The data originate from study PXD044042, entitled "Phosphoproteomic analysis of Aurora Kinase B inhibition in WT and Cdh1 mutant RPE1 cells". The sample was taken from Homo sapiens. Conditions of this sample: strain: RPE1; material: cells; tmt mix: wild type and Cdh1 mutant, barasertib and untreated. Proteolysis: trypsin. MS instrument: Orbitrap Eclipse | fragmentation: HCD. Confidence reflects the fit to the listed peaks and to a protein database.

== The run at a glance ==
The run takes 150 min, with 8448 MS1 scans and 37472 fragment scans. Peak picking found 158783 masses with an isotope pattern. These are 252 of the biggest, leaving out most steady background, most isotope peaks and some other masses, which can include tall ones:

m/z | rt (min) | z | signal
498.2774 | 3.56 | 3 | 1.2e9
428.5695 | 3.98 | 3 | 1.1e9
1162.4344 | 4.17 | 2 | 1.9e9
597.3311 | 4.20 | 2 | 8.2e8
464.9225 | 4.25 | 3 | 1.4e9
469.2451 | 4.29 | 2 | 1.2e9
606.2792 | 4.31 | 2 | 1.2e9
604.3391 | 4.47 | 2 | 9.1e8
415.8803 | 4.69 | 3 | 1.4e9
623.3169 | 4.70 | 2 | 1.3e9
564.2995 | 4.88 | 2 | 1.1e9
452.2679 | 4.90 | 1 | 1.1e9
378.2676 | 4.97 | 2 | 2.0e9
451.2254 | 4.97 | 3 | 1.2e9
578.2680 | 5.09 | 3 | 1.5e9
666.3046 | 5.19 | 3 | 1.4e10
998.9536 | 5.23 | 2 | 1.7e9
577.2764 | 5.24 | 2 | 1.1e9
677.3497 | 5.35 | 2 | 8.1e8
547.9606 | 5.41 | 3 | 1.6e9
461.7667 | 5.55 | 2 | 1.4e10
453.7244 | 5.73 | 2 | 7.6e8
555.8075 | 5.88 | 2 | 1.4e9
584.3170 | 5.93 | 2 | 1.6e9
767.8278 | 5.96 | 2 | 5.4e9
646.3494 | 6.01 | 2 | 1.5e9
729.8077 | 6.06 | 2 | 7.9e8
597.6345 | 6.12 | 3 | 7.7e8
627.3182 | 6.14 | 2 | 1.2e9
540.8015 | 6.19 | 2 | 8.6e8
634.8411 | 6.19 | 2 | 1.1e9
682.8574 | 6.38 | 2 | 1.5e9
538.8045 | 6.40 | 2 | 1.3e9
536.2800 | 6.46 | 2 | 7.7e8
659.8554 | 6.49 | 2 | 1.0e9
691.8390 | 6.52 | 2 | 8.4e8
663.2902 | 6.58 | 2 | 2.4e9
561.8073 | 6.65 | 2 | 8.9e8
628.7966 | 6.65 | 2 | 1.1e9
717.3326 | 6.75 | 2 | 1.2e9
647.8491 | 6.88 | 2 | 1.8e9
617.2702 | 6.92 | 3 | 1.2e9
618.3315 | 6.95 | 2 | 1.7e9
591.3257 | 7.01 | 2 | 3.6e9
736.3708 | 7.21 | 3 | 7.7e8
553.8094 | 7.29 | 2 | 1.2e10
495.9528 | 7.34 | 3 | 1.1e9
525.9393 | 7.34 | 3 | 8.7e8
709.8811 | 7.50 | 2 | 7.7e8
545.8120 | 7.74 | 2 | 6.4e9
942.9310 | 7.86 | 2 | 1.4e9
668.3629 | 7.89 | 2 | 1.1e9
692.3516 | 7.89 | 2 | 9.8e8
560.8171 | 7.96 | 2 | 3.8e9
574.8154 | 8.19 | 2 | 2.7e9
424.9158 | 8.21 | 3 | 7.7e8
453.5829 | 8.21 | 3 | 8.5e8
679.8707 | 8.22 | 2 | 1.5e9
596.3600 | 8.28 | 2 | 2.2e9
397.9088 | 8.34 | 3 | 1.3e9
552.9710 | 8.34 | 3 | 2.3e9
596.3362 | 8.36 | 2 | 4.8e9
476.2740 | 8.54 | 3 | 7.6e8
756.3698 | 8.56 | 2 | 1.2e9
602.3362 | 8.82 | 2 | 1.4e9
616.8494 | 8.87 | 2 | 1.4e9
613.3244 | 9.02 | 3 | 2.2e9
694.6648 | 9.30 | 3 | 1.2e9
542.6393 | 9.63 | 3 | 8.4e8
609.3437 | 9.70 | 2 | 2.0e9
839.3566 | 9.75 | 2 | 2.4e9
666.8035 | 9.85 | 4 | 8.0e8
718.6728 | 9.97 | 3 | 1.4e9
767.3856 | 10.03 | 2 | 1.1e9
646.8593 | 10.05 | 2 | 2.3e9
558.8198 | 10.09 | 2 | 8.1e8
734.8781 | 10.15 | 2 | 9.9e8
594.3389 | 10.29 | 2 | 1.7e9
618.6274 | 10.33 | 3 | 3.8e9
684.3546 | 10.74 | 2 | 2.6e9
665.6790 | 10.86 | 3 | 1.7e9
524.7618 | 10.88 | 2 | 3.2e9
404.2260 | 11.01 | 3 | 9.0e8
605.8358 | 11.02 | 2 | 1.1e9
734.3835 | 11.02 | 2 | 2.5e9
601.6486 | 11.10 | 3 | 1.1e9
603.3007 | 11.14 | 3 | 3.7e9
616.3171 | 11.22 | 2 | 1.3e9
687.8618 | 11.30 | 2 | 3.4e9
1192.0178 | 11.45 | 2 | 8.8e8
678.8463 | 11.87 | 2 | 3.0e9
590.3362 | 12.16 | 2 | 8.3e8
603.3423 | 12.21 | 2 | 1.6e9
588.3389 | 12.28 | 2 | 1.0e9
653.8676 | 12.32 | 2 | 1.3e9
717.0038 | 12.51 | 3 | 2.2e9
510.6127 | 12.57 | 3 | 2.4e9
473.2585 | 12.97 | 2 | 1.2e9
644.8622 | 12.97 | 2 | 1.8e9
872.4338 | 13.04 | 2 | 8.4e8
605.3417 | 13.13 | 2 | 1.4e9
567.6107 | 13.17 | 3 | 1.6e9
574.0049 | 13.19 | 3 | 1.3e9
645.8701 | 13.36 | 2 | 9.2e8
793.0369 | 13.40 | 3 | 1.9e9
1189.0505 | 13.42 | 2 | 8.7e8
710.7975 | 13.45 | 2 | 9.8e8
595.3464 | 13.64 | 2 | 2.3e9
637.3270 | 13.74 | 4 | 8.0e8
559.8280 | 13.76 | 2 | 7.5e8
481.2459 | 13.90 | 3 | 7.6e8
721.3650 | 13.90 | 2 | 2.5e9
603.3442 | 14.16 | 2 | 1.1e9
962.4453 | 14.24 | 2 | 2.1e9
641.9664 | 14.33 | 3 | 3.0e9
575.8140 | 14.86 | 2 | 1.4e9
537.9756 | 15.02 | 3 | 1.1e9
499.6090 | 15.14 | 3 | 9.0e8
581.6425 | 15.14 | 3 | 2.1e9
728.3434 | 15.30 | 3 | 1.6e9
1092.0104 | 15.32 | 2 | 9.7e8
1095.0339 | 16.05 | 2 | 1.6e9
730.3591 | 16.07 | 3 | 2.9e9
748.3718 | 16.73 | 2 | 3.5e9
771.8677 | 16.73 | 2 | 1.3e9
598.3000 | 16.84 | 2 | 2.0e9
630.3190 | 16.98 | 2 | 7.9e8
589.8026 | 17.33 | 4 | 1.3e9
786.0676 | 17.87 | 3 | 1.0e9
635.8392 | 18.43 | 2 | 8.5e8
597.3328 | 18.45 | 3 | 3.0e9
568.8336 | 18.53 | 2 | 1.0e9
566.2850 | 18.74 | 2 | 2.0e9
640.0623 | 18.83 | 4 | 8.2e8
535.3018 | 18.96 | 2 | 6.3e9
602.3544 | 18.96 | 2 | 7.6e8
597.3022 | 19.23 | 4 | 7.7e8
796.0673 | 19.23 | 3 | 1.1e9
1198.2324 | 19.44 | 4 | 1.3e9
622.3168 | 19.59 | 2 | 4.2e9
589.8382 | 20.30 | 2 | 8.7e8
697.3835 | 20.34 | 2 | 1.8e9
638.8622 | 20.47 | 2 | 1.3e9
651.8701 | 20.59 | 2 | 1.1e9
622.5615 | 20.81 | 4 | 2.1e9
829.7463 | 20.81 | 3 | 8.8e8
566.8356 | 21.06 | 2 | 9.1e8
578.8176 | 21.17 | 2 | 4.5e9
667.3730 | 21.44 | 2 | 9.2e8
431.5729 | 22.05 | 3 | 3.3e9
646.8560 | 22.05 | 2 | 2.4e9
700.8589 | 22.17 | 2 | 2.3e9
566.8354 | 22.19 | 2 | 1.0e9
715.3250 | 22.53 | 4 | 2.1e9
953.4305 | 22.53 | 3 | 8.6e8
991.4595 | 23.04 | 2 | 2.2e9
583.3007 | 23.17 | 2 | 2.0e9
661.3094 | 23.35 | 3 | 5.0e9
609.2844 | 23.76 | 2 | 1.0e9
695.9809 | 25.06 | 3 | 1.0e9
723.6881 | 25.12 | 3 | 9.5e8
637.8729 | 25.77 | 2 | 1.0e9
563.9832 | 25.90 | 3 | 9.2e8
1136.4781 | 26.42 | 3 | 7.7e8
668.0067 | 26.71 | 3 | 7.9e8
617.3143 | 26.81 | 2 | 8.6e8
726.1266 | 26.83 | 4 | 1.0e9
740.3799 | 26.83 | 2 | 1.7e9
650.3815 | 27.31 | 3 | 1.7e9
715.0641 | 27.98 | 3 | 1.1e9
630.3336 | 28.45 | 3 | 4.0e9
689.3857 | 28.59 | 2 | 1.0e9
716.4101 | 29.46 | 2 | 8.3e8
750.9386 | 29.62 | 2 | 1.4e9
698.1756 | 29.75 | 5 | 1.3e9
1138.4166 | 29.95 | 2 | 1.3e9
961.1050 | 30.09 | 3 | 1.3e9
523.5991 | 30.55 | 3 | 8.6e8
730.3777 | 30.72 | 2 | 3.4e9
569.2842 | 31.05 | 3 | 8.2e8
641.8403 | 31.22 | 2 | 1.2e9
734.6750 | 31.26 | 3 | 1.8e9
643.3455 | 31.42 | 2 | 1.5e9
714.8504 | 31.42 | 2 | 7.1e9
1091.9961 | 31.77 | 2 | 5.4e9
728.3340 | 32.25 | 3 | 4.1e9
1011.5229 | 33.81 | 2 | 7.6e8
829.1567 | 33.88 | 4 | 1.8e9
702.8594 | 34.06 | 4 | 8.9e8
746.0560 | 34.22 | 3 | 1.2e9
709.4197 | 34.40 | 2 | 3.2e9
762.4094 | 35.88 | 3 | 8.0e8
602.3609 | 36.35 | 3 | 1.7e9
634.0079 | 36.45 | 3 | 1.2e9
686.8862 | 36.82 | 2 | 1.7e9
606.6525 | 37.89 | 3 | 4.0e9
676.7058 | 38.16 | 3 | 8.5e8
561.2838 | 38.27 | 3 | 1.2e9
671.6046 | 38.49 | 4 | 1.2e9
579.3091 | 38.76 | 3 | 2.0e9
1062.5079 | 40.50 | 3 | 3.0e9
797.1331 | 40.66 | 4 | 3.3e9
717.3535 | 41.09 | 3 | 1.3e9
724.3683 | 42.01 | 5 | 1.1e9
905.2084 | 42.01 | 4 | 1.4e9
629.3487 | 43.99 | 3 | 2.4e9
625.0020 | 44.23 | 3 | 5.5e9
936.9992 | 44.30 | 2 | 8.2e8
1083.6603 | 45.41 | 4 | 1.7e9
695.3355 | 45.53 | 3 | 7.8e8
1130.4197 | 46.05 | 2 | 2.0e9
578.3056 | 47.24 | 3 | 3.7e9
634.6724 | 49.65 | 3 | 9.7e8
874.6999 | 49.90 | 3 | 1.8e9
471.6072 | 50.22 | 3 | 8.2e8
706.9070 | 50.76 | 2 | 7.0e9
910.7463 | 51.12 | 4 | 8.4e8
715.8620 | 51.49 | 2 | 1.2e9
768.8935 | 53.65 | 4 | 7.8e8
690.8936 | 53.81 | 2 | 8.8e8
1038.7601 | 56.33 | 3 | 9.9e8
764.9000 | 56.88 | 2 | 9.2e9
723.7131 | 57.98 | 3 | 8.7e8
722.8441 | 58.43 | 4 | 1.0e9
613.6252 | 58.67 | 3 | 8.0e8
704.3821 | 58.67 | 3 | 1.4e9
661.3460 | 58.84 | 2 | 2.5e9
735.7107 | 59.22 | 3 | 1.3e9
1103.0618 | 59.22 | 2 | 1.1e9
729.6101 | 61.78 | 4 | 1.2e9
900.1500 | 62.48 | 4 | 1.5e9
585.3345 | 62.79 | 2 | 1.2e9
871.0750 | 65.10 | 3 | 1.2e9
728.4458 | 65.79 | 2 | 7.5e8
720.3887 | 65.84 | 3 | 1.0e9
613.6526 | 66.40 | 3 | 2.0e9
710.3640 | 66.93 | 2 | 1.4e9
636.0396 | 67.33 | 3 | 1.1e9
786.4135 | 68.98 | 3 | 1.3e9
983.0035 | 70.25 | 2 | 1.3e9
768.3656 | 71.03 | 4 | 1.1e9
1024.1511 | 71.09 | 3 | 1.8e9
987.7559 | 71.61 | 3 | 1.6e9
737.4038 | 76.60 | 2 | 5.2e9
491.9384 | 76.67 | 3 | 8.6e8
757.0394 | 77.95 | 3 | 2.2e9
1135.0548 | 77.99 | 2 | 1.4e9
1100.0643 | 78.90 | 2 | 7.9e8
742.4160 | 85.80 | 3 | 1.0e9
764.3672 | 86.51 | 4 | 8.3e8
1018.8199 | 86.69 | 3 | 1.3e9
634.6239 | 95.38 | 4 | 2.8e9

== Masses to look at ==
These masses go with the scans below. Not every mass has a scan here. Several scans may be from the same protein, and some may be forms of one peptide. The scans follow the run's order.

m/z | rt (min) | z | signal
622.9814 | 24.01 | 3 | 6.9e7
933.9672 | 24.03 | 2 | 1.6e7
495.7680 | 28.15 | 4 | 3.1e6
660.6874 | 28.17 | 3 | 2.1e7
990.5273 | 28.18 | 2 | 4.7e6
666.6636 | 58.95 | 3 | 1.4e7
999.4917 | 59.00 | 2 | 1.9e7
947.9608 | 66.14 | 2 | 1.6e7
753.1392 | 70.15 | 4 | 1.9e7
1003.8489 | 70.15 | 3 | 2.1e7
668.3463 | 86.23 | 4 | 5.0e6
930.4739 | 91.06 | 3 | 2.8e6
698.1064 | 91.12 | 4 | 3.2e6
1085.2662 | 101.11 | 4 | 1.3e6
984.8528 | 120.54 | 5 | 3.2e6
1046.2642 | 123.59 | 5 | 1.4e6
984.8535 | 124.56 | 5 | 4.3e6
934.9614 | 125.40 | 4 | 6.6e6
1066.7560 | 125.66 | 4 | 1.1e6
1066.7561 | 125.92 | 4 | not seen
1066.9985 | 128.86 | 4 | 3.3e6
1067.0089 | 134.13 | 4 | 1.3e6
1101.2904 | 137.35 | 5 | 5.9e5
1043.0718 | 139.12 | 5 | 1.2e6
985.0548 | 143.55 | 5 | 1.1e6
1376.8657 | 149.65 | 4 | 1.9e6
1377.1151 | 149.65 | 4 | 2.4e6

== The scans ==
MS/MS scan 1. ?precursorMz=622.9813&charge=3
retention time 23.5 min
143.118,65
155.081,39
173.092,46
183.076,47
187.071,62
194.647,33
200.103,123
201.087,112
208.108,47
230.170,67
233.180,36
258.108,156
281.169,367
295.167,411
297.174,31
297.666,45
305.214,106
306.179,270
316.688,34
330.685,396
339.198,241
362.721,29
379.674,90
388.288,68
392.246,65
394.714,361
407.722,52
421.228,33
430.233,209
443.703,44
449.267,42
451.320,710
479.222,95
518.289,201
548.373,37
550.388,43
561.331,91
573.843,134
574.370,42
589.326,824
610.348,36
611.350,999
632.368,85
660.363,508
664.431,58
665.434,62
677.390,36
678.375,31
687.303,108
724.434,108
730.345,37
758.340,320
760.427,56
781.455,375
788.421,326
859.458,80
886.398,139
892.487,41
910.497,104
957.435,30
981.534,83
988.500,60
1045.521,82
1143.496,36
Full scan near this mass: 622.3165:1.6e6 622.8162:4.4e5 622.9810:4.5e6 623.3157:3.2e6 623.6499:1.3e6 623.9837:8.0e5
Peak assignments:
451.320	y1 +K[TMTpro]
611.350	y2 +C[Carbamidomethyl]
306.179	y2^2
724.434	y3 +L
362.721	y3^2
781.455	y4 +G
910.497	y5 +E
981.534	y6 +A
392.246	b1 +[TMTpro]-S
449.267	b2 +G
687.303	b4 +S[Phospho]A
758.340	b5 +A
886.398	b6 +Q
957.435	b7 +A
1143.496	b9 +EG
297.666	y2-NH3^2
892.487	y5-H2O
518.289	b3-H3PO4
589.326	b4-H3PO4
660.363	b5-H3PO4
788.421	b6-H3PO4
859.458	b7-H3PO4
988.500	b8-H3PO4
1045.521	b9-H3PO4
730.345	a5
173.092	internal AE-CO
183.076	internal AE-H2O
187.071	internal EG
200.103	internal AQ
201.087	internal AE
258.108	internal AEG
305.214	tag ion
Proposed peptide: [TMTpro]-SGS[Phospho]AAQAEGLC[Carbamidomethyl]K[TMTpro] (99%)

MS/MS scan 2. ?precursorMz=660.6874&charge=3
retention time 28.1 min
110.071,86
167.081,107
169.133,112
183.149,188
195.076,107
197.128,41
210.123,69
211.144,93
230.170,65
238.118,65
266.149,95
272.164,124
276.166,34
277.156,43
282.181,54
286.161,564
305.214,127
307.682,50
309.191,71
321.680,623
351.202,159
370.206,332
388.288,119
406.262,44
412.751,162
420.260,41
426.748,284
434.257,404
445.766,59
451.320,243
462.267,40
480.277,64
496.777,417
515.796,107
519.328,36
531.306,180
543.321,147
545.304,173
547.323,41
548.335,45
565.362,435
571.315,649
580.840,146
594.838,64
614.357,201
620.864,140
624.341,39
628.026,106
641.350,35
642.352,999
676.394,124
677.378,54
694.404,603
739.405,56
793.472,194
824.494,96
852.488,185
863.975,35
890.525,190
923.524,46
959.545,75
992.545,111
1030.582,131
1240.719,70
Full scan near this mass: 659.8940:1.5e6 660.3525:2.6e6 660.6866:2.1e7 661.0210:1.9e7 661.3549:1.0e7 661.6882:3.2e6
Peak assignments:
451.320	y1 +K[TMTpro]
565.362	y2 +N
694.404	y3 +E
793.472	y4 +V
890.525	y5 +P
445.766	y5^2
434.257	b1 +[TMTpro]-E
571.315	b2 +H
286.161	b2^2
642.352	b3 +A
321.680	b3^2
739.405	b4 +P
370.206	b4^2
852.488	b5 +L
426.748	b5^2
923.524	b6 +A
462.267	b6^2
548.335	y2-NH3
676.394	y3-H2O
677.378	y3-NH3
959.545	y6-H3PO4
480.277	y6-H3PO4^2
1030.582	y7-H3PO4
515.796	y7-H3PO4^2
1240.719	y9-H3PO4
620.864	y9-H3PO4^2
277.156	b2-H2O^2
624.341	b3-H2O
992.545	b7-H3PO4
496.777	b7-H3PO4^2
545.304	b8-H3PO4^2
594.838	b9-H3PO4^2
406.262	a1
543.321	a2
614.357	a3
824.494	a5
628.026	precursor-H3PO4^3
169.133	internal PV-CO
183.149	internal PL-CO
197.128	internal PV
211.144	internal PL
282.181	internal APL
110.071	H immonium
305.214	tag ion
Proposed peptide: [TMTpro]-EHAPLAS[Phospho]PVENK[TMTpro] (99%)

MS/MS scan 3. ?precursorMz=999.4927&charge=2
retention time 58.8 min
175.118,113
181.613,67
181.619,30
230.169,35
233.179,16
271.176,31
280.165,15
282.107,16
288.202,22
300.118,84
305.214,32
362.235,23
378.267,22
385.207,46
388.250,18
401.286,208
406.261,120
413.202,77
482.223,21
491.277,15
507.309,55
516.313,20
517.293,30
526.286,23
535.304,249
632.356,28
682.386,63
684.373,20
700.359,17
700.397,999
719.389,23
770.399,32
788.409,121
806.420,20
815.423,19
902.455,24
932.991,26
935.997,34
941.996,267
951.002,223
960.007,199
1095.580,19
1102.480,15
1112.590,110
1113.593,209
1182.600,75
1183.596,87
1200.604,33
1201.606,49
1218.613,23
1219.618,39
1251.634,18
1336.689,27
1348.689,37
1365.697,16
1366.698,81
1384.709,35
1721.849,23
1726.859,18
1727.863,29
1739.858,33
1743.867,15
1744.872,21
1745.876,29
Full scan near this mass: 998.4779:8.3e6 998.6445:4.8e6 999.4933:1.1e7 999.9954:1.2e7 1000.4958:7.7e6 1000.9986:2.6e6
Peak assignments:
175.118	y1 +R
288.202	y2 +I
401.286	y3 +I
516.313	y4 +D
700.397	y6 +PS
815.423	y7 +D
902.455	y8 +S
1112.590	y10 +PL
406.261	b1 +[TMTpro]-T
535.304	b2 +E
632.356	b3 +P
719.389	b4 +S
271.176	y2-NH3
682.386	y6-H2O
1365.697	y13-H3PO4
517.293	b2-H2O
788.409	b5-H3PO4
1200.604	b9-H3PO4
378.267	a1
507.309	a2
282.107	internal SDP-H2O
300.118	internal SDP
413.202	internal PLSD
526.286	internal PSDII
305.214	tag ion
1201.606	b9-H3PO4 iso1
Proposed peptide: [TMTpro]-TEPSS[Phospho]PLSDPSDIIR (98%)

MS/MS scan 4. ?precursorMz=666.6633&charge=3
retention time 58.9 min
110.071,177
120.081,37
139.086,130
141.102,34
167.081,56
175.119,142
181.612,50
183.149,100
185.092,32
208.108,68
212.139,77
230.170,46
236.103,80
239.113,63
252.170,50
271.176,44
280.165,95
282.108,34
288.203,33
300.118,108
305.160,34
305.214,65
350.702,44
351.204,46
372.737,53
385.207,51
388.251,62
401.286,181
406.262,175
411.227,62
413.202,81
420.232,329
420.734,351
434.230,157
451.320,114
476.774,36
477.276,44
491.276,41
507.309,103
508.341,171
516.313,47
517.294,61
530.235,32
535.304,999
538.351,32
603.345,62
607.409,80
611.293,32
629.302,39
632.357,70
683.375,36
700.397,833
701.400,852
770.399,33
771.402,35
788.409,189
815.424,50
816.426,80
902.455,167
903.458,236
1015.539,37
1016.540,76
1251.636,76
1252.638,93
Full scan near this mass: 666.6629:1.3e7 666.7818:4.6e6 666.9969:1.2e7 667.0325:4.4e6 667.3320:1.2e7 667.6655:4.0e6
The same neutral mass as scan 3, in a different charge state and at about the same time. Recurring here: that scan's b3, y1, y2, y3, y4, y6, y7 and y8.
Peak assignments:
175.119	y1 +R
288.203	y2 +I
401.286	y3 +I
516.313	y4 +D
603.345	y5 +S
700.397	y6 +P
350.702	y6^2
815.424	y7 +D
902.455	y8 +S
1015.539	y9 +L
406.262	b1 +[TMTpro]-T
535.304	b2 +E
632.357	b3 +P
271.176	y2-NH3
683.375	y6-NH3
517.294	b2-H2O
788.409	b5-H3PO4
507.309	a2
167.081	internal PS-H2O
185.092	internal PS
282.108	internal SDP-H2O
300.118	internal SDP
413.202	internal PLSD
305.214	tag ion
Proposed peptide: [TMTpro]-TEPSS[Phospho]PLSDPSDIIR (75%); alternatively [TMTpro]-TEPS[Phospho]SPLSDPSDIIR (25%)
Same sequence; the site is what is uncertain.

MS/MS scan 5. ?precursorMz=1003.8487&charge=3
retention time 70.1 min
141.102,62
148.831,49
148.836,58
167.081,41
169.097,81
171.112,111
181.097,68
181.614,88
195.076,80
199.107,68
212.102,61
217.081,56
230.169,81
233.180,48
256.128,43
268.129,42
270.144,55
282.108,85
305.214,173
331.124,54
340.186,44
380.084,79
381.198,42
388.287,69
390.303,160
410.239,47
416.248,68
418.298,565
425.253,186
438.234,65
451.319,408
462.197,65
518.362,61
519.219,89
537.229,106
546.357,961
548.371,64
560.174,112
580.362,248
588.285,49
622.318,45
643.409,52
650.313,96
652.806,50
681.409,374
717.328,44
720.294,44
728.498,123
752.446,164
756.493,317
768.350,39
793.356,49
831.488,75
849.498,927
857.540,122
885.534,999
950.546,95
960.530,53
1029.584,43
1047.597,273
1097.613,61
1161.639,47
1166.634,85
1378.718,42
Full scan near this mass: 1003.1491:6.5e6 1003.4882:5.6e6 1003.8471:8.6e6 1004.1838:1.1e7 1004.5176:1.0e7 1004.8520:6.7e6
Peak assignments:
451.319	y1 +K[TMTpro]
580.362	y2 +E
681.409	y3 +T
752.446	y4 +A
849.498	y5 +P
425.253	y5^2
950.546	y6 +T
1047.597	y7 +P
1161.639	y8 +N
418.298	b1 +[TMTpro]-I
546.357	b2 +Q
643.409	b3 +P
756.493	b4 +L
885.534	b5 +E
1097.613	b7 +PD
831.488	y5-H2O
416.248	y5-H2O^2
1029.584	y7-H2O
1166.634	b8-H3PO4
390.303	a1
518.362	a2
728.498	a4
857.540	a5
141.102	internal PA-CO
169.097	internal PA
171.112	internal GL
181.097	internal PT-H2O
199.107	internal PT
212.102	internal NP
217.081	internal SE
256.128	internal PTG
270.144	internal TPA
331.124	internal SEN
340.186	internal PLE
380.084	internal PDS[Phospho]
305.214	tag ion
Proposed peptide: [TMTpro]-IQPLEPDS[Phospho]PTGLSENPTPATEK[TMTpro] (90%)

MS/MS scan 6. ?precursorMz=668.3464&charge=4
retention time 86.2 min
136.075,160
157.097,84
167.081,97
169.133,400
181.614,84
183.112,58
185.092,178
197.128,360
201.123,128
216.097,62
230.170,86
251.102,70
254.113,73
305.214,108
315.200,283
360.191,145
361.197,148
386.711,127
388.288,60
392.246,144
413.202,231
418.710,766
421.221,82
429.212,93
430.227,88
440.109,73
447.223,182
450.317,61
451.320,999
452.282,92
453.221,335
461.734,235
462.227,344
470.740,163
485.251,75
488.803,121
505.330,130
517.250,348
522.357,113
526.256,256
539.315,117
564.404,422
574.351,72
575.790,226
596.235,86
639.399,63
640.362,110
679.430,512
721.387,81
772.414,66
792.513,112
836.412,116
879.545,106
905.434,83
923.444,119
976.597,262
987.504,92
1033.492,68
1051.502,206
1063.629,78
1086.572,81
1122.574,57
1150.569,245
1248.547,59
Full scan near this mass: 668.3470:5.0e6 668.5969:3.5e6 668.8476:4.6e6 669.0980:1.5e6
Peak assignments:
451.320	y1 +K[TMTpro]
564.404	y2 +L
679.430	y3 +D
792.513	y4 +I
879.545	y5 +S
976.597	y6 +P
488.803	y6^2
1063.629	y7 +S
392.246	b1 +[TMTpro]-S
505.330	b2 +L
1248.547	b8
574.351	b3-H3PO4
721.387	b4-H3PO4
836.412	b5-H3PO4
923.444	b6-H3PO4
1051.502	b7-H3PO4
1150.569	b8-H3PO4
360.191	internal PVY
413.202	internal PSID
447.223	internal PVYS
136.075	Y immonium
305.214	tag ion
Proposed peptide: [TMTpro]-SLS[Phospho]M[Oxidation]DSQVPVYSPSIDLK[TMTpro] (98%)

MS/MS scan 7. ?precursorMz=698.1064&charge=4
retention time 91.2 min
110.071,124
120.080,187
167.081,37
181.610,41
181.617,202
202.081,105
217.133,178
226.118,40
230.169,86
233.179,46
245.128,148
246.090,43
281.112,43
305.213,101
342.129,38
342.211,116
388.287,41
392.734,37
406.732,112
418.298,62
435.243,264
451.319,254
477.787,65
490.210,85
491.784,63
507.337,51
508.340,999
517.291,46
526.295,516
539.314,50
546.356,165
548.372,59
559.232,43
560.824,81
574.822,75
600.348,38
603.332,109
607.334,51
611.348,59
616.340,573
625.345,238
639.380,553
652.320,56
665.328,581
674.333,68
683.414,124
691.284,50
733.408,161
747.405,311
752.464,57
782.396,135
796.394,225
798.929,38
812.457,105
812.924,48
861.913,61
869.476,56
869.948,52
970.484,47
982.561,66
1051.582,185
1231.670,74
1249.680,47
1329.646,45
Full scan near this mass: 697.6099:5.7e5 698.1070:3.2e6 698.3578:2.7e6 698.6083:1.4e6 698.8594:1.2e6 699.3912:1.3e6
Peak assignments:
451.319	y1 +K[TMTpro]
508.340	y2 +G
639.380	y3 +M
752.464	y4 +L
418.298	b1 +[TMTpro]-L
546.356	b3 +GA
683.414	b4 +H
342.211	b4^2
812.457	b5 +E
406.732	b5^2
869.476	b6 +G
435.243	b6^2
982.561	b7 +L
491.784	b7^2
674.333	b10^2 +S[Phospho]PT
796.394	b12^2 +PF
861.913	b13^2 +M
1051.582	b8-H3PO4
526.295	b8-H3PO4^2
574.822	b9-H3PO4^2
1249.680	b10-H3PO4
1329.646	b10-H2O
625.345	b10-H3PO4^2
665.328	b10-H2O^2
747.405	b12-H3PO4^2
812.924	b13-H3PO4^2
869.948	b14-H3PO4^2
970.484	b16-H3PO4^2
202.081	internal NS
217.133	internal PF-CO
245.128	internal PF
246.090	internal MN
490.210	internal PFMN
691.284	internal PFMNSN
110.071	H immonium
120.080	F immonium
305.213	tag ion
Proposed peptide: [TMTpro]-LGAHEGLS[Phospho]PTPFMNSNLMGK[TMTpro] (99%)

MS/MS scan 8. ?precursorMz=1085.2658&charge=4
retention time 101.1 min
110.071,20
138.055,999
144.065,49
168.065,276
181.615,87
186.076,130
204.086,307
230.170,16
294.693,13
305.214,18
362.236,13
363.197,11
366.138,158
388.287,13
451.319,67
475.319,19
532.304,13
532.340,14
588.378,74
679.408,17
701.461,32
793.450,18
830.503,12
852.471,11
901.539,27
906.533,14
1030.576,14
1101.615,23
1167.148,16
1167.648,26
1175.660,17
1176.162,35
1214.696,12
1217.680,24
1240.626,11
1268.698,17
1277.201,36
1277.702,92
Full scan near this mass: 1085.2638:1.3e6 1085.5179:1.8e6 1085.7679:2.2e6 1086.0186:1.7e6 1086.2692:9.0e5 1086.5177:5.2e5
Peak assignments:
451.319	y1 +K[TMTpro]
588.378	y2 +H
294.693	y2^2
701.461	y3 +I
830.503	y4 +E
901.539	y5 +A
1030.576	y6 +E
1101.615	y7 +A
1214.696	y8 +L
362.236	b1 +[TMTpro]-G
475.319	b2 +L
532.340	b3 +G
679.408	b4 +F
793.450	b5 +N
906.533	b6 +L
138.055	HexNAc fragment oxonium
144.065	HexNAc fragment oxonium
168.065	HexNAc-2H2O oxonium
186.076	HexNAc-H2O oxonium
204.086	HexNAc oxonium
366.138	HexHexNAc oxonium
1175.660	Y0^2
1277.201	Y1^2
110.071	H immonium
305.214	tag ion
1176.162	Y0^2 iso1
1277.702	Y1^2 iso1
Proposed peptide: [TMTpro]-GLGFN[Glycan:HexNAc5Hex6]LTELAEAEIHK[TMTpro] (90%)

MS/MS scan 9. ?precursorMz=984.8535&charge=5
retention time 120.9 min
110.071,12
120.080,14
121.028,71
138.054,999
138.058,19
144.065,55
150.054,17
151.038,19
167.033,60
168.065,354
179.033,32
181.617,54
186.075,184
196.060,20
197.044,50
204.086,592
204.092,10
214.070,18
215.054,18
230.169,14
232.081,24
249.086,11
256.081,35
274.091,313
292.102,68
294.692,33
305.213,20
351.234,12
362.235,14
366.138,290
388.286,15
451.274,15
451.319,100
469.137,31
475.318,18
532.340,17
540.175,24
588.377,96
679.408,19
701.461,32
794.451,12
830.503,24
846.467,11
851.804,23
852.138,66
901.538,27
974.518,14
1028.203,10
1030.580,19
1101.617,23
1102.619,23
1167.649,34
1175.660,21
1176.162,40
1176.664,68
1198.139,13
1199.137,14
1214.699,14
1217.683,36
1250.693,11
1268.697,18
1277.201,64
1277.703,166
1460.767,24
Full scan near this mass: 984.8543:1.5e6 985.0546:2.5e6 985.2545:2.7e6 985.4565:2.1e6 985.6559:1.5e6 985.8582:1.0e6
Peak assignments:
451.319	y1 +K[TMTpro]
588.377	y2 +H
294.692	y2^2
701.461	y3 +I
351.234	y3^2
830.503	y4 +E
901.538	y5 +A
451.274	y5^2
1030.580	y6 +E
1101.617	y7 +A
1214.699	y8 +L
362.235	b1 +[TMTpro]-G
475.318	b2 +L
532.340	b3 +G
679.408	b4 +F
138.054	HexNAc fragment oxonium
144.065	HexNAc fragment oxonium
168.065	HexNAc-2H2O oxonium
186.075	HexNAc-H2O oxonium
204.086	HexNAc oxonium
274.091	NeuAc-H2O oxonium
292.102	NeuAc oxonium
366.138	HexHexNAc oxonium
851.804	Y1^3
1175.660	Y0^2
1277.201	Y1^2
110.071	H immonium
120.080	F immonium
305.213	tag ion
852.138	Y1^3 iso1
1102.619	y7 iso1
1176.162	Y0^2 iso1
1176.664	Y0^2 iso2
1277.703	Y1^2 iso1
Proposed peptide: [TMTpro]-GLGFN[Glycan:HexNAc5Hex6NeuAc2]LTELAEAEIHK[TMTpro] (90%)

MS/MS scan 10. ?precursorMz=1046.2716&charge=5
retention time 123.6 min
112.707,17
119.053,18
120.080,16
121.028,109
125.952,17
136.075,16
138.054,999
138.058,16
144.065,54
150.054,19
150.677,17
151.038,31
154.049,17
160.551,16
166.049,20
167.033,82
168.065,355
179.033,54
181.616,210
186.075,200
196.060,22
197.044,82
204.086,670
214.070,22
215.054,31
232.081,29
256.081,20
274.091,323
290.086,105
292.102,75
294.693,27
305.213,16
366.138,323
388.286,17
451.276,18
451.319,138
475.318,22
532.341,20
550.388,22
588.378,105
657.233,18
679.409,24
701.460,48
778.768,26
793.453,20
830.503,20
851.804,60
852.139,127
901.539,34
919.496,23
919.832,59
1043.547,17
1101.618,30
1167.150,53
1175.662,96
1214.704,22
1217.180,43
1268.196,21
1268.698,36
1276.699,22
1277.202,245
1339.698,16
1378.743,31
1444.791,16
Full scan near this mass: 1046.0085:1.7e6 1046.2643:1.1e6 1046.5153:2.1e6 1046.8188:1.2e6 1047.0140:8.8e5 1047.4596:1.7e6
Peak assignments:
451.319	y1 +K[TMTpro]
588.378	y2 +H
294.693	y2^2
701.460	y3 +I
830.503	y4 +E
901.539	y5 +A
451.276	y5^2
1101.618	y7 +AE
1214.704	y8 +L
1444.791	y10 +TE
475.318	b2 +[TMTpro]-GL
532.341	b3 +G
679.409	b4 +F
793.453	b5 +N
138.054	HexNAc fragment oxonium
144.065	HexNAc fragment oxonium
168.065	HexNAc-2H2O oxonium
186.075	HexNAc-H2O oxonium
204.086	HexNAc oxonium
274.091	NeuAc-H2O oxonium
290.086	NeuGc-H2O oxonium
292.102	NeuAc oxonium
366.138	HexHexNAc oxonium
657.233	HexHexNAcNeuAc oxonium
851.804	Y1^3
919.496	Y2^3
1175.662	Y0^2
1277.202	Y1^2
1378.743	Y2^2
120.080	F immonium
305.213	tag ion
852.139	Y1^3 iso1
919.832	Y2^3 iso1
Proposed peptide: [TMTpro]-GLGFN[Glycan:HexNAc5Hex6NeuAc2NeuGc1]LTELAEAEIHK[TMTpro] (90%)

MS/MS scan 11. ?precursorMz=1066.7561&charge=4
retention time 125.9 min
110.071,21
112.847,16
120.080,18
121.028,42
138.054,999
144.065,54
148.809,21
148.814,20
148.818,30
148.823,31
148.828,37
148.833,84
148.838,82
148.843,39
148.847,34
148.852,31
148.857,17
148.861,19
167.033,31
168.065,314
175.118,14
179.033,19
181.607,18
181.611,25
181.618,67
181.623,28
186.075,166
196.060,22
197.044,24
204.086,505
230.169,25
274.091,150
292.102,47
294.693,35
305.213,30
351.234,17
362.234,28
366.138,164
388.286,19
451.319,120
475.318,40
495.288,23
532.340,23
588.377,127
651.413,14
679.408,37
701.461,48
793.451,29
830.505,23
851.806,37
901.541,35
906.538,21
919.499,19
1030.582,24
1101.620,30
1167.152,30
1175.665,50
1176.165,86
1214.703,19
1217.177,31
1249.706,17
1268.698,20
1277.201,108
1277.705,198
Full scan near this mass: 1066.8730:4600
Peak assignments:
451.319	y1 +K[TMTpro]
588.377	y2 +H
294.693	y2^2
701.461	y3 +I
351.234	y3^2
830.505	y4 +E
901.541	y5 +A
1030.582	y6 +E
1101.620	y7 +A
1214.703	y8 +L
362.234	b1 +[TMTpro]-G
475.318	b2 +L
532.340	b3 +G
679.408	b4 +F
793.451	b5 +N
906.538	b6 +L
1249.706	b9 +TEL
651.413	a4
138.054	HexNAc fragment oxonium
144.065	HexNAc fragment oxonium
168.065	HexNAc-2H2O oxonium
186.075	HexNAc-H2O oxonium
204.086	HexNAc oxonium
274.091	NeuAc-H2O oxonium
292.102	NeuAc oxonium
366.138	HexHexNAc oxonium
851.806	Y1^3
919.499	Y2^3
1175.665	Y0^2
1277.201	Y1^2
110.071	H immonium
120.080	F immonium
305.213	tag ion
1176.165	Y0^2 iso1
1277.705	Y1^2 iso1
Proposed peptide: [TMTpro]-GLGFN[Glycan:HexNAc4Hex5NeuAc1]LTELAEAEIHK[TMTpro] (90%)

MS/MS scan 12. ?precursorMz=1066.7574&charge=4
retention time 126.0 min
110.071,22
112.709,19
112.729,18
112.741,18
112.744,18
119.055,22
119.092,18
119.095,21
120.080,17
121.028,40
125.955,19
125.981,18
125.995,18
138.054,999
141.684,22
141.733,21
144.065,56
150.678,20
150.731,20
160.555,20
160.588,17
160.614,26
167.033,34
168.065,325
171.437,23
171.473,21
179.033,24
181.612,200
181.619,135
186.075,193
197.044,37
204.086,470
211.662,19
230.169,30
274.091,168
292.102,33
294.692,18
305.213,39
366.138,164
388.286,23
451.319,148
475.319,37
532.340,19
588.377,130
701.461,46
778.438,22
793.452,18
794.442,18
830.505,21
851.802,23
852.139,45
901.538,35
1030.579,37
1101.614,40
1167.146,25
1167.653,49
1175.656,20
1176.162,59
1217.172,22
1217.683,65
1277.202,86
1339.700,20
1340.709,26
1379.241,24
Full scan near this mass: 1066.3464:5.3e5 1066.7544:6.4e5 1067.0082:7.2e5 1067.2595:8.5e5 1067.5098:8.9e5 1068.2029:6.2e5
Peak assignments:
451.319	y1 +K[TMTpro]
588.377	y2 +H
294.692	y2^2
701.461	y3 +I
830.505	y4 +E
901.538	y5 +A
1030.579	y6 +E
1101.614	y7 +A
475.319	b2 +[TMTpro]-GL
532.340	b3 +G
793.452	b5 +FN
138.054	HexNAc fragment oxonium
144.065	HexNAc fragment oxonium
168.065	HexNAc-2H2O oxonium
186.075	HexNAc-H2O oxonium
204.086	HexNAc oxonium
274.091	NeuAc-H2O oxonium
292.102	NeuAc oxonium
366.138	HexHexNAc oxonium
851.802	Y1^3
1175.656	Y0^2
1277.202	Y1^2
110.071	H immonium
120.080	F immonium
305.213	tag ion
852.139	Y1^3 iso1
Proposed peptide: [TMTpro]-GLGFN[Glycan:HexNAc4Hex5NeuAc1]LTELAEAEIHK[TMTpro] (90%)

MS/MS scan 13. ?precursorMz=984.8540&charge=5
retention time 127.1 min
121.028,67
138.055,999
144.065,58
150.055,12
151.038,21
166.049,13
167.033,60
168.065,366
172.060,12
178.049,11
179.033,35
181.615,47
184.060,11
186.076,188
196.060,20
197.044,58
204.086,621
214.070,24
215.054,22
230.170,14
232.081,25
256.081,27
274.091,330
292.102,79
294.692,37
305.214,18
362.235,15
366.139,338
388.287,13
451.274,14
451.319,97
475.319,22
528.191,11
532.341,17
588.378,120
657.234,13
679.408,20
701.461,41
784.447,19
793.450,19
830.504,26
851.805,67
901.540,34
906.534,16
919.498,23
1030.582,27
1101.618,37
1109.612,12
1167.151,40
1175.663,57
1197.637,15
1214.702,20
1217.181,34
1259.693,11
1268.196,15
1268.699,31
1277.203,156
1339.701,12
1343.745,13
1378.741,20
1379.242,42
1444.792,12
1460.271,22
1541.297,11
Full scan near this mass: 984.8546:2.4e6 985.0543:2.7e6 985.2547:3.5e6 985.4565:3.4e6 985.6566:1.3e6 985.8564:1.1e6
Peak assignments:
451.319	y1 +K[TMTpro]
588.378	y2 +H
294.692	y2^2
701.461	y3 +I
830.504	y4 +E
901.540	y5 +A
451.274	y5^2
1030.582	y6 +E
1101.618	y7 +A
1214.702	y8 +L
1343.745	y9 +E
1444.792	y10 +T
362.235	b1 +[TMTpro]-G
475.319	b2 +L
532.341	b3 +G
679.408	b4 +F
793.450	b5 +N
906.534	b6 +L
138.055	HexNAc fragment oxonium
144.065	HexNAc fragment oxonium
168.065	HexNAc-2H2O oxonium
186.076	HexNAc-H2O oxonium
204.086	HexNAc oxonium
274.091	NeuAc-H2O oxonium
292.102	NeuAc oxonium
366.139	HexHexNAc oxonium
528.191	Hex2HexNAc oxonium
657.234	HexHexNAcNeuAc oxonium
851.805	Y1^3
919.498	Y2^3
1175.663	Y0^2
1277.203	Y1^2
1378.741	Y2^2
305.214	tag ion
1379.242	Y2^2 iso1
Proposed peptide: [TMTpro]-GLGFN[Glycan:HexNAc5Hex6NeuAc2]LTELAEAEIHK[TMTpro] (90%)

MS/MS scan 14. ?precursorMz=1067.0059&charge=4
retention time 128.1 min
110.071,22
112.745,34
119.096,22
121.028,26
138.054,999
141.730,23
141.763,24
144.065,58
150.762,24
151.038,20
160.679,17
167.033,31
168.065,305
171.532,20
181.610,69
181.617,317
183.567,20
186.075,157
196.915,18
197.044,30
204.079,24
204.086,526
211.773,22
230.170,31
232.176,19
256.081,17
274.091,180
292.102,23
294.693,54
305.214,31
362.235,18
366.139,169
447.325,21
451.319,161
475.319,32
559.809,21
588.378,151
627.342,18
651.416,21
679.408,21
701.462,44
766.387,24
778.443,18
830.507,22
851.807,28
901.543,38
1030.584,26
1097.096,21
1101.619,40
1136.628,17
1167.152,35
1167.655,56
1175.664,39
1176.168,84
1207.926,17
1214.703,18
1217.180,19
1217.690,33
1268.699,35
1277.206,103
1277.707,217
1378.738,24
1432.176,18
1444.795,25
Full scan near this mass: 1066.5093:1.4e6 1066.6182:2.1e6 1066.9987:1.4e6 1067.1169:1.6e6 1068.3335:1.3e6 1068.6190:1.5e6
Peak assignments:
451.319	y1 +K[TMTpro]
588.378	y2 +H
294.693	y2^2
701.462	y3 +I
830.507	y4 +E
901.543	y5 +A
1030.584	y6 +E
1101.619	y7 +A
1214.703	y8 +L
1444.795	y10 +TE
362.235	b1 +[TMTpro]-G
475.319	b2 +L
679.408	b4 +GF
1136.628	b8
447.325	a2
651.416	a4
138.054	HexNAc fragment oxonium
144.065	HexNAc fragment oxonium
168.065	HexNAc-2H2O oxonium
186.075	HexNAc-H2O oxonium
204.086	HexNAc oxonium
274.091	NeuAc-H2O oxonium
292.102	NeuAc oxonium
366.139	HexHexNAc oxonium
851.807	Y1^3
1175.664	Y0^2
1277.206	Y1^2
1378.738	Y2^2
110.071	H immonium
305.214	tag ion
1176.168	Y0^2 iso1
1277.707	Y1^2 iso1
Proposed peptide: [TMTpro]-GLGFN[Glycan:HexNAc4Hex5NeuAc1]LTELAEAEIHK[TMTpro] selected as M+1 (90%)

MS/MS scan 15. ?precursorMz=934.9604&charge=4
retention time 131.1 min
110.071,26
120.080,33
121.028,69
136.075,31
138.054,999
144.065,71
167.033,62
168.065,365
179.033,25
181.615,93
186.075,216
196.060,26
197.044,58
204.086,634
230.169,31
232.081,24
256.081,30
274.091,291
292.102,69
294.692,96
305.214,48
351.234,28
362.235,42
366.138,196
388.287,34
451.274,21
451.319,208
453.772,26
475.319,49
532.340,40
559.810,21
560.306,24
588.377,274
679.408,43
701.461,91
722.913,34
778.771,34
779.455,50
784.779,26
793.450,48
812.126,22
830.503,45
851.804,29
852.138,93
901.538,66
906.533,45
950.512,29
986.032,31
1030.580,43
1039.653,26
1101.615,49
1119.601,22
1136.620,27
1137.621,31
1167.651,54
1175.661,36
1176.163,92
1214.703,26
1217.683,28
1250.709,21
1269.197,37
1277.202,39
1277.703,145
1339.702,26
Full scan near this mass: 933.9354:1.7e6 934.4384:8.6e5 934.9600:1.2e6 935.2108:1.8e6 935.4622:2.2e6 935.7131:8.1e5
Peak assignments:
451.319	y1 +K[TMTpro]
588.377	y2 +H
294.692	y2^2
701.461	y3 +I
351.234	y3^2
830.503	y4 +E
901.538	y5 +A
451.274	y5^2
1030.580	y6 +E
1101.615	y7 +A
1214.703	y8 +L
362.235	b1 +[TMTpro]-G
475.319	b2 +L
532.340	b3 +G
679.408	b4 +F
793.450	b5 +N
906.533	b6 +L
1136.620	b8 +TE
950.512	b15^2
1119.601	b8-NH3
138.054	HexNAc fragment oxonium
144.065	HexNAc fragment oxonium
168.065	HexNAc-2H2O oxonium
186.075	HexNAc-H2O oxonium
204.086	HexNAc oxonium
274.091	NeuAc-H2O oxonium
292.102	NeuAc oxonium
366.138	HexHexNAc oxonium
851.804	Y1^3
1175.661	Y0^2
1277.202	Y1^2
110.071	H immonium
120.080	F immonium
305.214	tag ion
1137.621	b8 iso1
1176.163	Y0^2 iso1
Proposed peptide: [TMTpro]-GLGFN[Glycan:HexNAc3Hex3NeuAc1]LTELAEAEIHK[TMTpro] (90%)

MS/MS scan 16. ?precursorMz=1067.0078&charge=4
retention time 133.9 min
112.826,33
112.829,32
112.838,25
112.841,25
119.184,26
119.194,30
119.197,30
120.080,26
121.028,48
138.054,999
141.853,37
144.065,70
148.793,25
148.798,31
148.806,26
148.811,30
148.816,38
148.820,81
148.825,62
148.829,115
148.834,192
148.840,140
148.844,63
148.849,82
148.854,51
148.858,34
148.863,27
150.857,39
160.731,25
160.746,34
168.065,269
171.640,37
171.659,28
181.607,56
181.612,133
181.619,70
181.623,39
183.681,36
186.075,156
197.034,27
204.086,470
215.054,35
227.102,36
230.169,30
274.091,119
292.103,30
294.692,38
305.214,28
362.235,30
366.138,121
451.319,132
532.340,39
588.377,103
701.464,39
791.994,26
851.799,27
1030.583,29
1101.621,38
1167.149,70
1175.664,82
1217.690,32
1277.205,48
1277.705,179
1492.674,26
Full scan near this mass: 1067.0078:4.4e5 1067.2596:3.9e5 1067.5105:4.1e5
Peak assignments:
451.319	y1 +K[TMTpro]
588.377	y2 +H
294.692	y2^2
701.464	y3 +I
1030.583	y6 +EAE
1101.621	y7 +A
362.235	b1 +[TMTpro]-G
532.340	b3 +LG
138.054	HexNAc fragment oxonium
144.065	HexNAc fragment oxonium
168.065	HexNAc-2H2O oxonium
186.075	HexNAc-H2O oxonium
204.086	HexNAc oxonium
274.091	NeuAc-H2O oxonium
292.103	NeuAc oxonium
366.138	HexHexNAc oxonium
851.799	Y1^3
1175.664	Y0^2
1277.205	Y1^2
120.080	F immonium
305.214	tag ion
1277.705	Y1^2 iso1
Proposed peptide: [TMTpro]-GLGFN[Glycan:HexNAc4Hex5NeuAc1]LTELAEAEIHK[TMTpro] selected as M+1 (90%)

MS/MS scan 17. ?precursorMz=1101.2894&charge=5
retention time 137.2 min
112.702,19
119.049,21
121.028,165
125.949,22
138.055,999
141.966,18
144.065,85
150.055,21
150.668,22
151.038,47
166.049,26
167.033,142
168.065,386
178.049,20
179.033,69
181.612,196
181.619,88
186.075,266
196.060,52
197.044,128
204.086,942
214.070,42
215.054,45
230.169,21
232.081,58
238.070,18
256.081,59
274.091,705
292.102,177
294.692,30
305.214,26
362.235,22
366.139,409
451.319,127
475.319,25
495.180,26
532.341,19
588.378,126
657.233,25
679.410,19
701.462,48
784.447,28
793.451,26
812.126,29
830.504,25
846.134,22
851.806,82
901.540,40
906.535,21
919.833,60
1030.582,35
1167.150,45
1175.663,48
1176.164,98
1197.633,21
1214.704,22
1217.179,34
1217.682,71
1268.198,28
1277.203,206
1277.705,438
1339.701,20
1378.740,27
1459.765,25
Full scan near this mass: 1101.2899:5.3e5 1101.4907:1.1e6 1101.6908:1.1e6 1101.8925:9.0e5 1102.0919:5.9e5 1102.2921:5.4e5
Peak assignments:
451.319	y1 +K[TMTpro]
588.378	y2 +H
294.692	y2^2
701.462	y3 +I
830.504	y4 +E
901.540	y5 +A
1030.582	y6 +E
1214.704	y8 +LA
362.235	b1 +[TMTpro]-G
475.319	b2 +L
532.341	b3 +G
679.410	b4 +F
793.451	b5 +N
906.535	b6 +L
138.055	HexNAc fragment oxonium
144.065	HexNAc fragment oxonium
168.065	HexNAc-2H2O oxonium
186.075	HexNAc-H2O oxonium
204.086	HexNAc oxonium
274.091	NeuAc-H2O oxonium
292.102	NeuAc oxonium
366.139	HexHexNAc oxonium
657.233	HexHexNAcNeuAc oxonium
851.806	Y1^3
1175.663	Y0^2
1277.203	Y1^2
1378.740	Y2^2
1459.765	Y3^2
305.214	tag ion
1176.164	Y0^2 iso1
1277.705	Y1^2 iso1
Proposed peptide: [TMTpro]-GLGFN[Glycan:HexNAc5Hex6NeuAc4]LTELAEAEIHK[TMTpro] (90%)

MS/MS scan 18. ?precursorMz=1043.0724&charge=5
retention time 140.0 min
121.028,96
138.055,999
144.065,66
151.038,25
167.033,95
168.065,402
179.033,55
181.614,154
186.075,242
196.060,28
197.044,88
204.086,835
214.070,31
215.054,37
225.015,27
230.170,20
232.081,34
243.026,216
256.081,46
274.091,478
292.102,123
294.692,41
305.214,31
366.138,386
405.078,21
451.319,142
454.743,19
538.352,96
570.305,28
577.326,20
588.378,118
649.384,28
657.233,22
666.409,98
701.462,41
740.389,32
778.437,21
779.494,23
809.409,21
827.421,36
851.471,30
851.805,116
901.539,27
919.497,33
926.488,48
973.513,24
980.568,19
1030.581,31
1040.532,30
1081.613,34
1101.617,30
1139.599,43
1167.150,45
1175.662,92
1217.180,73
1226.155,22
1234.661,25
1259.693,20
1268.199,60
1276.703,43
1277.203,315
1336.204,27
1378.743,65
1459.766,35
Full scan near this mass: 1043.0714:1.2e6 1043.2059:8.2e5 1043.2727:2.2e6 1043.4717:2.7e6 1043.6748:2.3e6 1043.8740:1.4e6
Peak assignments:
451.319	y1 +K[TMTpro]
588.378	y2 +H
294.692	y2^2
701.462	y3 +I
901.539	y5 +AE
1030.581	y6 +E
1101.617	y7 +A
138.055	HexNAc fragment oxonium
144.065	HexNAc fragment oxonium
168.065	HexNAc-2H2O oxonium
186.075	HexNAc-H2O oxonium
204.086	HexNAc oxonium
274.091	NeuAc-H2O oxonium
292.102	NeuAc oxonium
366.138	HexHexNAc oxonium
657.233	HexHexNAcNeuAc oxonium
851.805	Y1^3
919.497	Y2^3
973.513	Y3^3
1175.662	Y0^2
1277.203	Y1^2
1378.743	Y2^2
1459.766	Y3^2
305.214	tag ion
Proposed peptide: [TMTpro]-GLGFN[Glycan:HexNAc5Hex6NeuAc3]LTELAEAEIHK[TMTpro] (90%)

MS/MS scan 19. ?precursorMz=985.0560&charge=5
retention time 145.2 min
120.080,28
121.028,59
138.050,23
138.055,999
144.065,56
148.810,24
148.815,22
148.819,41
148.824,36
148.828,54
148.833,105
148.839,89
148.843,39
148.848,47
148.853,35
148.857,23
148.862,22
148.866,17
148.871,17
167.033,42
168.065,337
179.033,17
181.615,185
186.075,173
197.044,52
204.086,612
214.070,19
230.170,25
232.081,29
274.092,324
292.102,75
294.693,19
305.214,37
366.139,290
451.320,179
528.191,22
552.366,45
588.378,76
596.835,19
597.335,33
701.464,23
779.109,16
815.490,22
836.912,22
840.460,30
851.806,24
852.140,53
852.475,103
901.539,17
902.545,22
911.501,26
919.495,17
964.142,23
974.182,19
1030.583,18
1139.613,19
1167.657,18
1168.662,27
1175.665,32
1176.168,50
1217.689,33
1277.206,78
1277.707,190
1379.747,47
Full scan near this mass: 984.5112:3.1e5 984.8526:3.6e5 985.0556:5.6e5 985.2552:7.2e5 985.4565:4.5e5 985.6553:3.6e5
Peak assignments:
451.320	y1 +K[TMTpro]
588.378	y2 +H
294.693	y2^2
701.464	y3 +I
901.539	y5 +AE
1030.583	y6 +E
138.055	HexNAc fragment oxonium
144.065	HexNAc fragment oxonium
168.065	HexNAc-2H2O oxonium
186.075	HexNAc-H2O oxonium
204.086	HexNAc oxonium
274.092	NeuAc-H2O oxonium
292.102	NeuAc oxonium
366.139	HexHexNAc oxonium
528.191	Hex2HexNAc oxonium
851.806	Y1^3
919.495	Y2^3
1175.665	Y0^2
1277.206	Y1^2
120.080	F immonium
305.214	tag ion
852.140	Y1^3 iso1
852.475	Y1^3 iso2
902.545	y5 iso1
1176.168	Y0^2 iso1
1277.707	Y1^2 iso1
Proposed peptide: [TMTpro]-GLGFN[Glycan:HexNAc5Hex6NeuAc2]LTELAEAEIHK[TMTpro] selected as M+1 (90%)

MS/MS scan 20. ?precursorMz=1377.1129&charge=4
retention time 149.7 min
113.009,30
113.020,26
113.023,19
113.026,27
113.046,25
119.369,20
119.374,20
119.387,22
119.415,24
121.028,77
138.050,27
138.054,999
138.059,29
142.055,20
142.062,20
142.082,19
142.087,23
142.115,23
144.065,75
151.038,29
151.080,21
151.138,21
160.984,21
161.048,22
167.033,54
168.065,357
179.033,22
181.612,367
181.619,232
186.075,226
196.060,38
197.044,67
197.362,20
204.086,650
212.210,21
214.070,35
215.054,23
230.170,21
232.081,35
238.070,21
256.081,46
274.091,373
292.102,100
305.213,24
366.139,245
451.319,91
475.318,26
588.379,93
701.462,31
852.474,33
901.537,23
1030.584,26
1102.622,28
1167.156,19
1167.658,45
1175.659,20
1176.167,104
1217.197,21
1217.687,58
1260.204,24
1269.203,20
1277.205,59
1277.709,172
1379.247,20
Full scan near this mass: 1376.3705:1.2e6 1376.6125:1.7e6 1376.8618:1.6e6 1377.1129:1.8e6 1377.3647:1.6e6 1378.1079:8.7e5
Peak assignments:
451.319	y1 +K[TMTpro]
588.379	y2 +H
701.462	y3 +I
901.537	y5 +AE
1030.584	y6 +E
475.318	b2 +[TMTpro]-GL
138.054	HexNAc fragment oxonium
144.065	HexNAc fragment oxonium
168.065	HexNAc-2H2O oxonium
186.075	HexNAc-H2O oxonium
204.086	HexNAc oxonium
274.091	NeuAc-H2O oxonium
292.102	NeuAc oxonium
366.139	HexHexNAc oxonium
1175.659	Y0^2
1277.205	Y1^2
305.213	tag ion
1277.709	Y1^2 iso1
Proposed peptide: [TMTpro]-GLGFNLTELAEAEIHK[TMTpro], glycosylated (about 3155 Da of glycan, composition uncertain) (90%)

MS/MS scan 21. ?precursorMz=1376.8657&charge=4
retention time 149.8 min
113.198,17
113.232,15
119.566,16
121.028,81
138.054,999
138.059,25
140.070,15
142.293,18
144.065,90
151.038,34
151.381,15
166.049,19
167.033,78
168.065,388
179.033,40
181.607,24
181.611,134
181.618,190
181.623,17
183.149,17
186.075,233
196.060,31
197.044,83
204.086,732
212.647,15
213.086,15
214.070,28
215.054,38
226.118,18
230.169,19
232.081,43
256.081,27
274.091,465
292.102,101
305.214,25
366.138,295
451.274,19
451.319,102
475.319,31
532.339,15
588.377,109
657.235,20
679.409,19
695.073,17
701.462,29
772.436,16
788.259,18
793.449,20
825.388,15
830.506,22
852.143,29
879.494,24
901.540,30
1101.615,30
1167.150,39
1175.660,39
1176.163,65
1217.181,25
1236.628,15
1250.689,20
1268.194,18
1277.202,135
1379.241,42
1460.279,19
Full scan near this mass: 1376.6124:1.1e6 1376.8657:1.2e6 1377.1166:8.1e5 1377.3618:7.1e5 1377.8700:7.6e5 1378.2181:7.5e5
Peak assignments:
451.319	y1 +K[TMTpro]
588.377	y2 +H
701.462	y3 +I
830.506	y4 +E
901.540	y5 +A
451.274	y5^2
1101.615	y7 +AE
475.319	b2 +[TMTpro]-GL
532.339	b3 +G
679.409	b4 +F
793.449	b5 +N
138.054	HexNAc fragment oxonium
144.065	HexNAc fragment oxonium
168.065	HexNAc-2H2O oxonium
186.075	HexNAc-H2O oxonium
204.086	HexNAc oxonium
274.091	NeuAc-H2O oxonium
292.102	NeuAc oxonium
366.138	HexHexNAc oxonium
657.235	HexHexNAcNeuAc oxonium
1175.660	Y0^2
1277.202	Y1^2
305.214	tag ion
1176.163	Y0^2 iso1
Proposed peptide: [TMTpro]-GLGFN[Glycan:HexNAc5Hex6NeuAc4]LTELAEAEIHK[TMTpro] selected as M+2 (90%)

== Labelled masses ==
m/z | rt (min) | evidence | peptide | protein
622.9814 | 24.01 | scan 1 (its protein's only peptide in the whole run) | [TMTpro]-SGS[Phospho]AAQAEGLC[Carbamidomethyl]K[TMTpro] | ALG3 (rests on one peptide)
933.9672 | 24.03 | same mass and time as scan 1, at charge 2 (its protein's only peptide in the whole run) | [TMTpro]-SGS[Phospho]AAQAEGLC[Carbamidomethyl]K[TMTpro] | ALG3 (rests on one peptide)
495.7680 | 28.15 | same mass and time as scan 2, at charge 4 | [TMTpro]-EHAPLAS[Phospho]PVENK[TMTpro] | ZBTB21
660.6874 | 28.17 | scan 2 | [TMTpro]-EHAPLAS[Phospho]PVENK[TMTpro] | ZBTB21
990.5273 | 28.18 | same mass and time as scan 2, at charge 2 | [TMTpro]-EHAPLAS[Phospho]PVENK[TMTpro] | ZBTB21
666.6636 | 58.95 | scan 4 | [TMTpro]-TEPSS[Phospho]PLSDPSDIIR (site uncertain) | ZBTB21
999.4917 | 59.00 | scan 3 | [TMTpro]-TEPSS[Phospho]PLSDPSDIIR | ZBTB21
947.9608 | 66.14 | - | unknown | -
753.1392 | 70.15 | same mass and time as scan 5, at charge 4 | [TMTpro]-IQPLEPDS[Phospho]PTGLSENPTPATEK[TMTpro] | ZBTB21
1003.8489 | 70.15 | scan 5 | [TMTpro]-IQPLEPDS[Phospho]PTGLSENPTPATEK[TMTpro] | ZBTB21
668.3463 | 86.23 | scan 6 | [TMTpro]-SLS[Phospho]M[Oxidation]DSQVPVYSPSIDLK[TMTpro] | ZBTB21
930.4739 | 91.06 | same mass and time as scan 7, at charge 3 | [TMTpro]-LGAHEGLS[Phospho]PTPFMNSNLMGK[TMTpro] | TCF12
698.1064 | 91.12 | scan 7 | [TMTpro]-LGAHEGLS[Phospho]PTPFMNSNLMGK[TMTpro] | TCF12
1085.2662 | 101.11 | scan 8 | [TMTpro]-GLGFN[Glycan:HexNAc5Hex6]LTELAEAEIHK[TMTpro] | SERPINA1 of Bos taurus, a contaminant
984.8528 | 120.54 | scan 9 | [TMTpro]-GLGFN[Glycan:HexNAc5Hex6NeuAc2]LTELAEAEIHK[TMTpro] | SERPINA1 of Bos taurus, a contaminant
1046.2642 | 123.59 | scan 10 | [TMTpro]-GLGFN[Glycan:HexNAc5Hex6NeuAc2NeuGc1]LTELAEAEIHK[TMTpro] | SERPINA1 of Bos taurus, a contaminant
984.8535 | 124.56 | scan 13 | [TMTpro]-GLGFN[Glycan:HexNAc5Hex6NeuAc2]LTELAEAEIHK[TMTpro] | SERPINA1 of Bos taurus, a contaminant
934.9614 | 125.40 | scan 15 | [TMTpro]-GLGFN[Glycan:HexNAc3Hex3NeuAc1]LTELAEAEIHK[TMTpro] | SERPINA1 of Bos taurus, a contaminant
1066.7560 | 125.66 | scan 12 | [TMTpro]-GLGFN[Glycan:HexNAc4Hex5NeuAc1]LTELAEAEIHK[TMTpro] | SERPINA1 of Bos taurus, a contaminant
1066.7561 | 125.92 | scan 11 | [TMTpro]-GLGFN[Glycan:HexNAc4Hex5NeuAc1]LTELAEAEIHK[TMTpro] | SERPINA1 of Bos taurus, a contaminant
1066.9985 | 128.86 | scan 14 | [TMTpro]-GLGFN[Glycan:HexNAc4Hex5NeuAc1]LTELAEAEIHK[TMTpro] selected as M+1 | SERPINA1 of Bos taurus, a contaminant
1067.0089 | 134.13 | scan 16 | [TMTpro]-GLGFN[Glycan:HexNAc4Hex5NeuAc1]LTELAEAEIHK[TMTpro] selected as M+1 | SERPINA1 of Bos taurus, a contaminant
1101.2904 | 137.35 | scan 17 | [TMTpro]-GLGFN[Glycan:HexNAc5Hex6NeuAc4]LTELAEAEIHK[TMTpro] | SERPINA1 of Bos taurus, a contaminant
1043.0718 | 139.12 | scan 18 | [TMTpro]-GLGFN[Glycan:HexNAc5Hex6NeuAc3]LTELAEAEIHK[TMTpro] | SERPINA1 of Bos taurus, a contaminant
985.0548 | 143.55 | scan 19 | [TMTpro]-GLGFN[Glycan:HexNAc5Hex6NeuAc2]LTELAEAEIHK[TMTpro] selected as M+1 | SERPINA1 of Bos taurus, a contaminant
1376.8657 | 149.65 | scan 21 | [TMTpro]-GLGFN[Glycan:HexNAc5Hex6NeuAc4]LTELAEAEIHK[TMTpro] selected as M+2 | SERPINA1 of Bos taurus, a contaminant
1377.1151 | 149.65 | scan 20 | [TMTpro]-GLGFNLTELAEAEIHK[TMTpro], glycosylated (about 3155 Da of glycan, composition uncertain) | SERPINA1 of Bos taurus, a contaminant

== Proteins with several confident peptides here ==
- Scans 2, 3, 4, 5 and 6: 4 peptides of Zinc finger and BTB domain-containing protein 21 (ZBTB21, Q9ULJ3). These scans cover residues 343-360, 431-445, 708-719 and 996-1017 of its 1066 residues.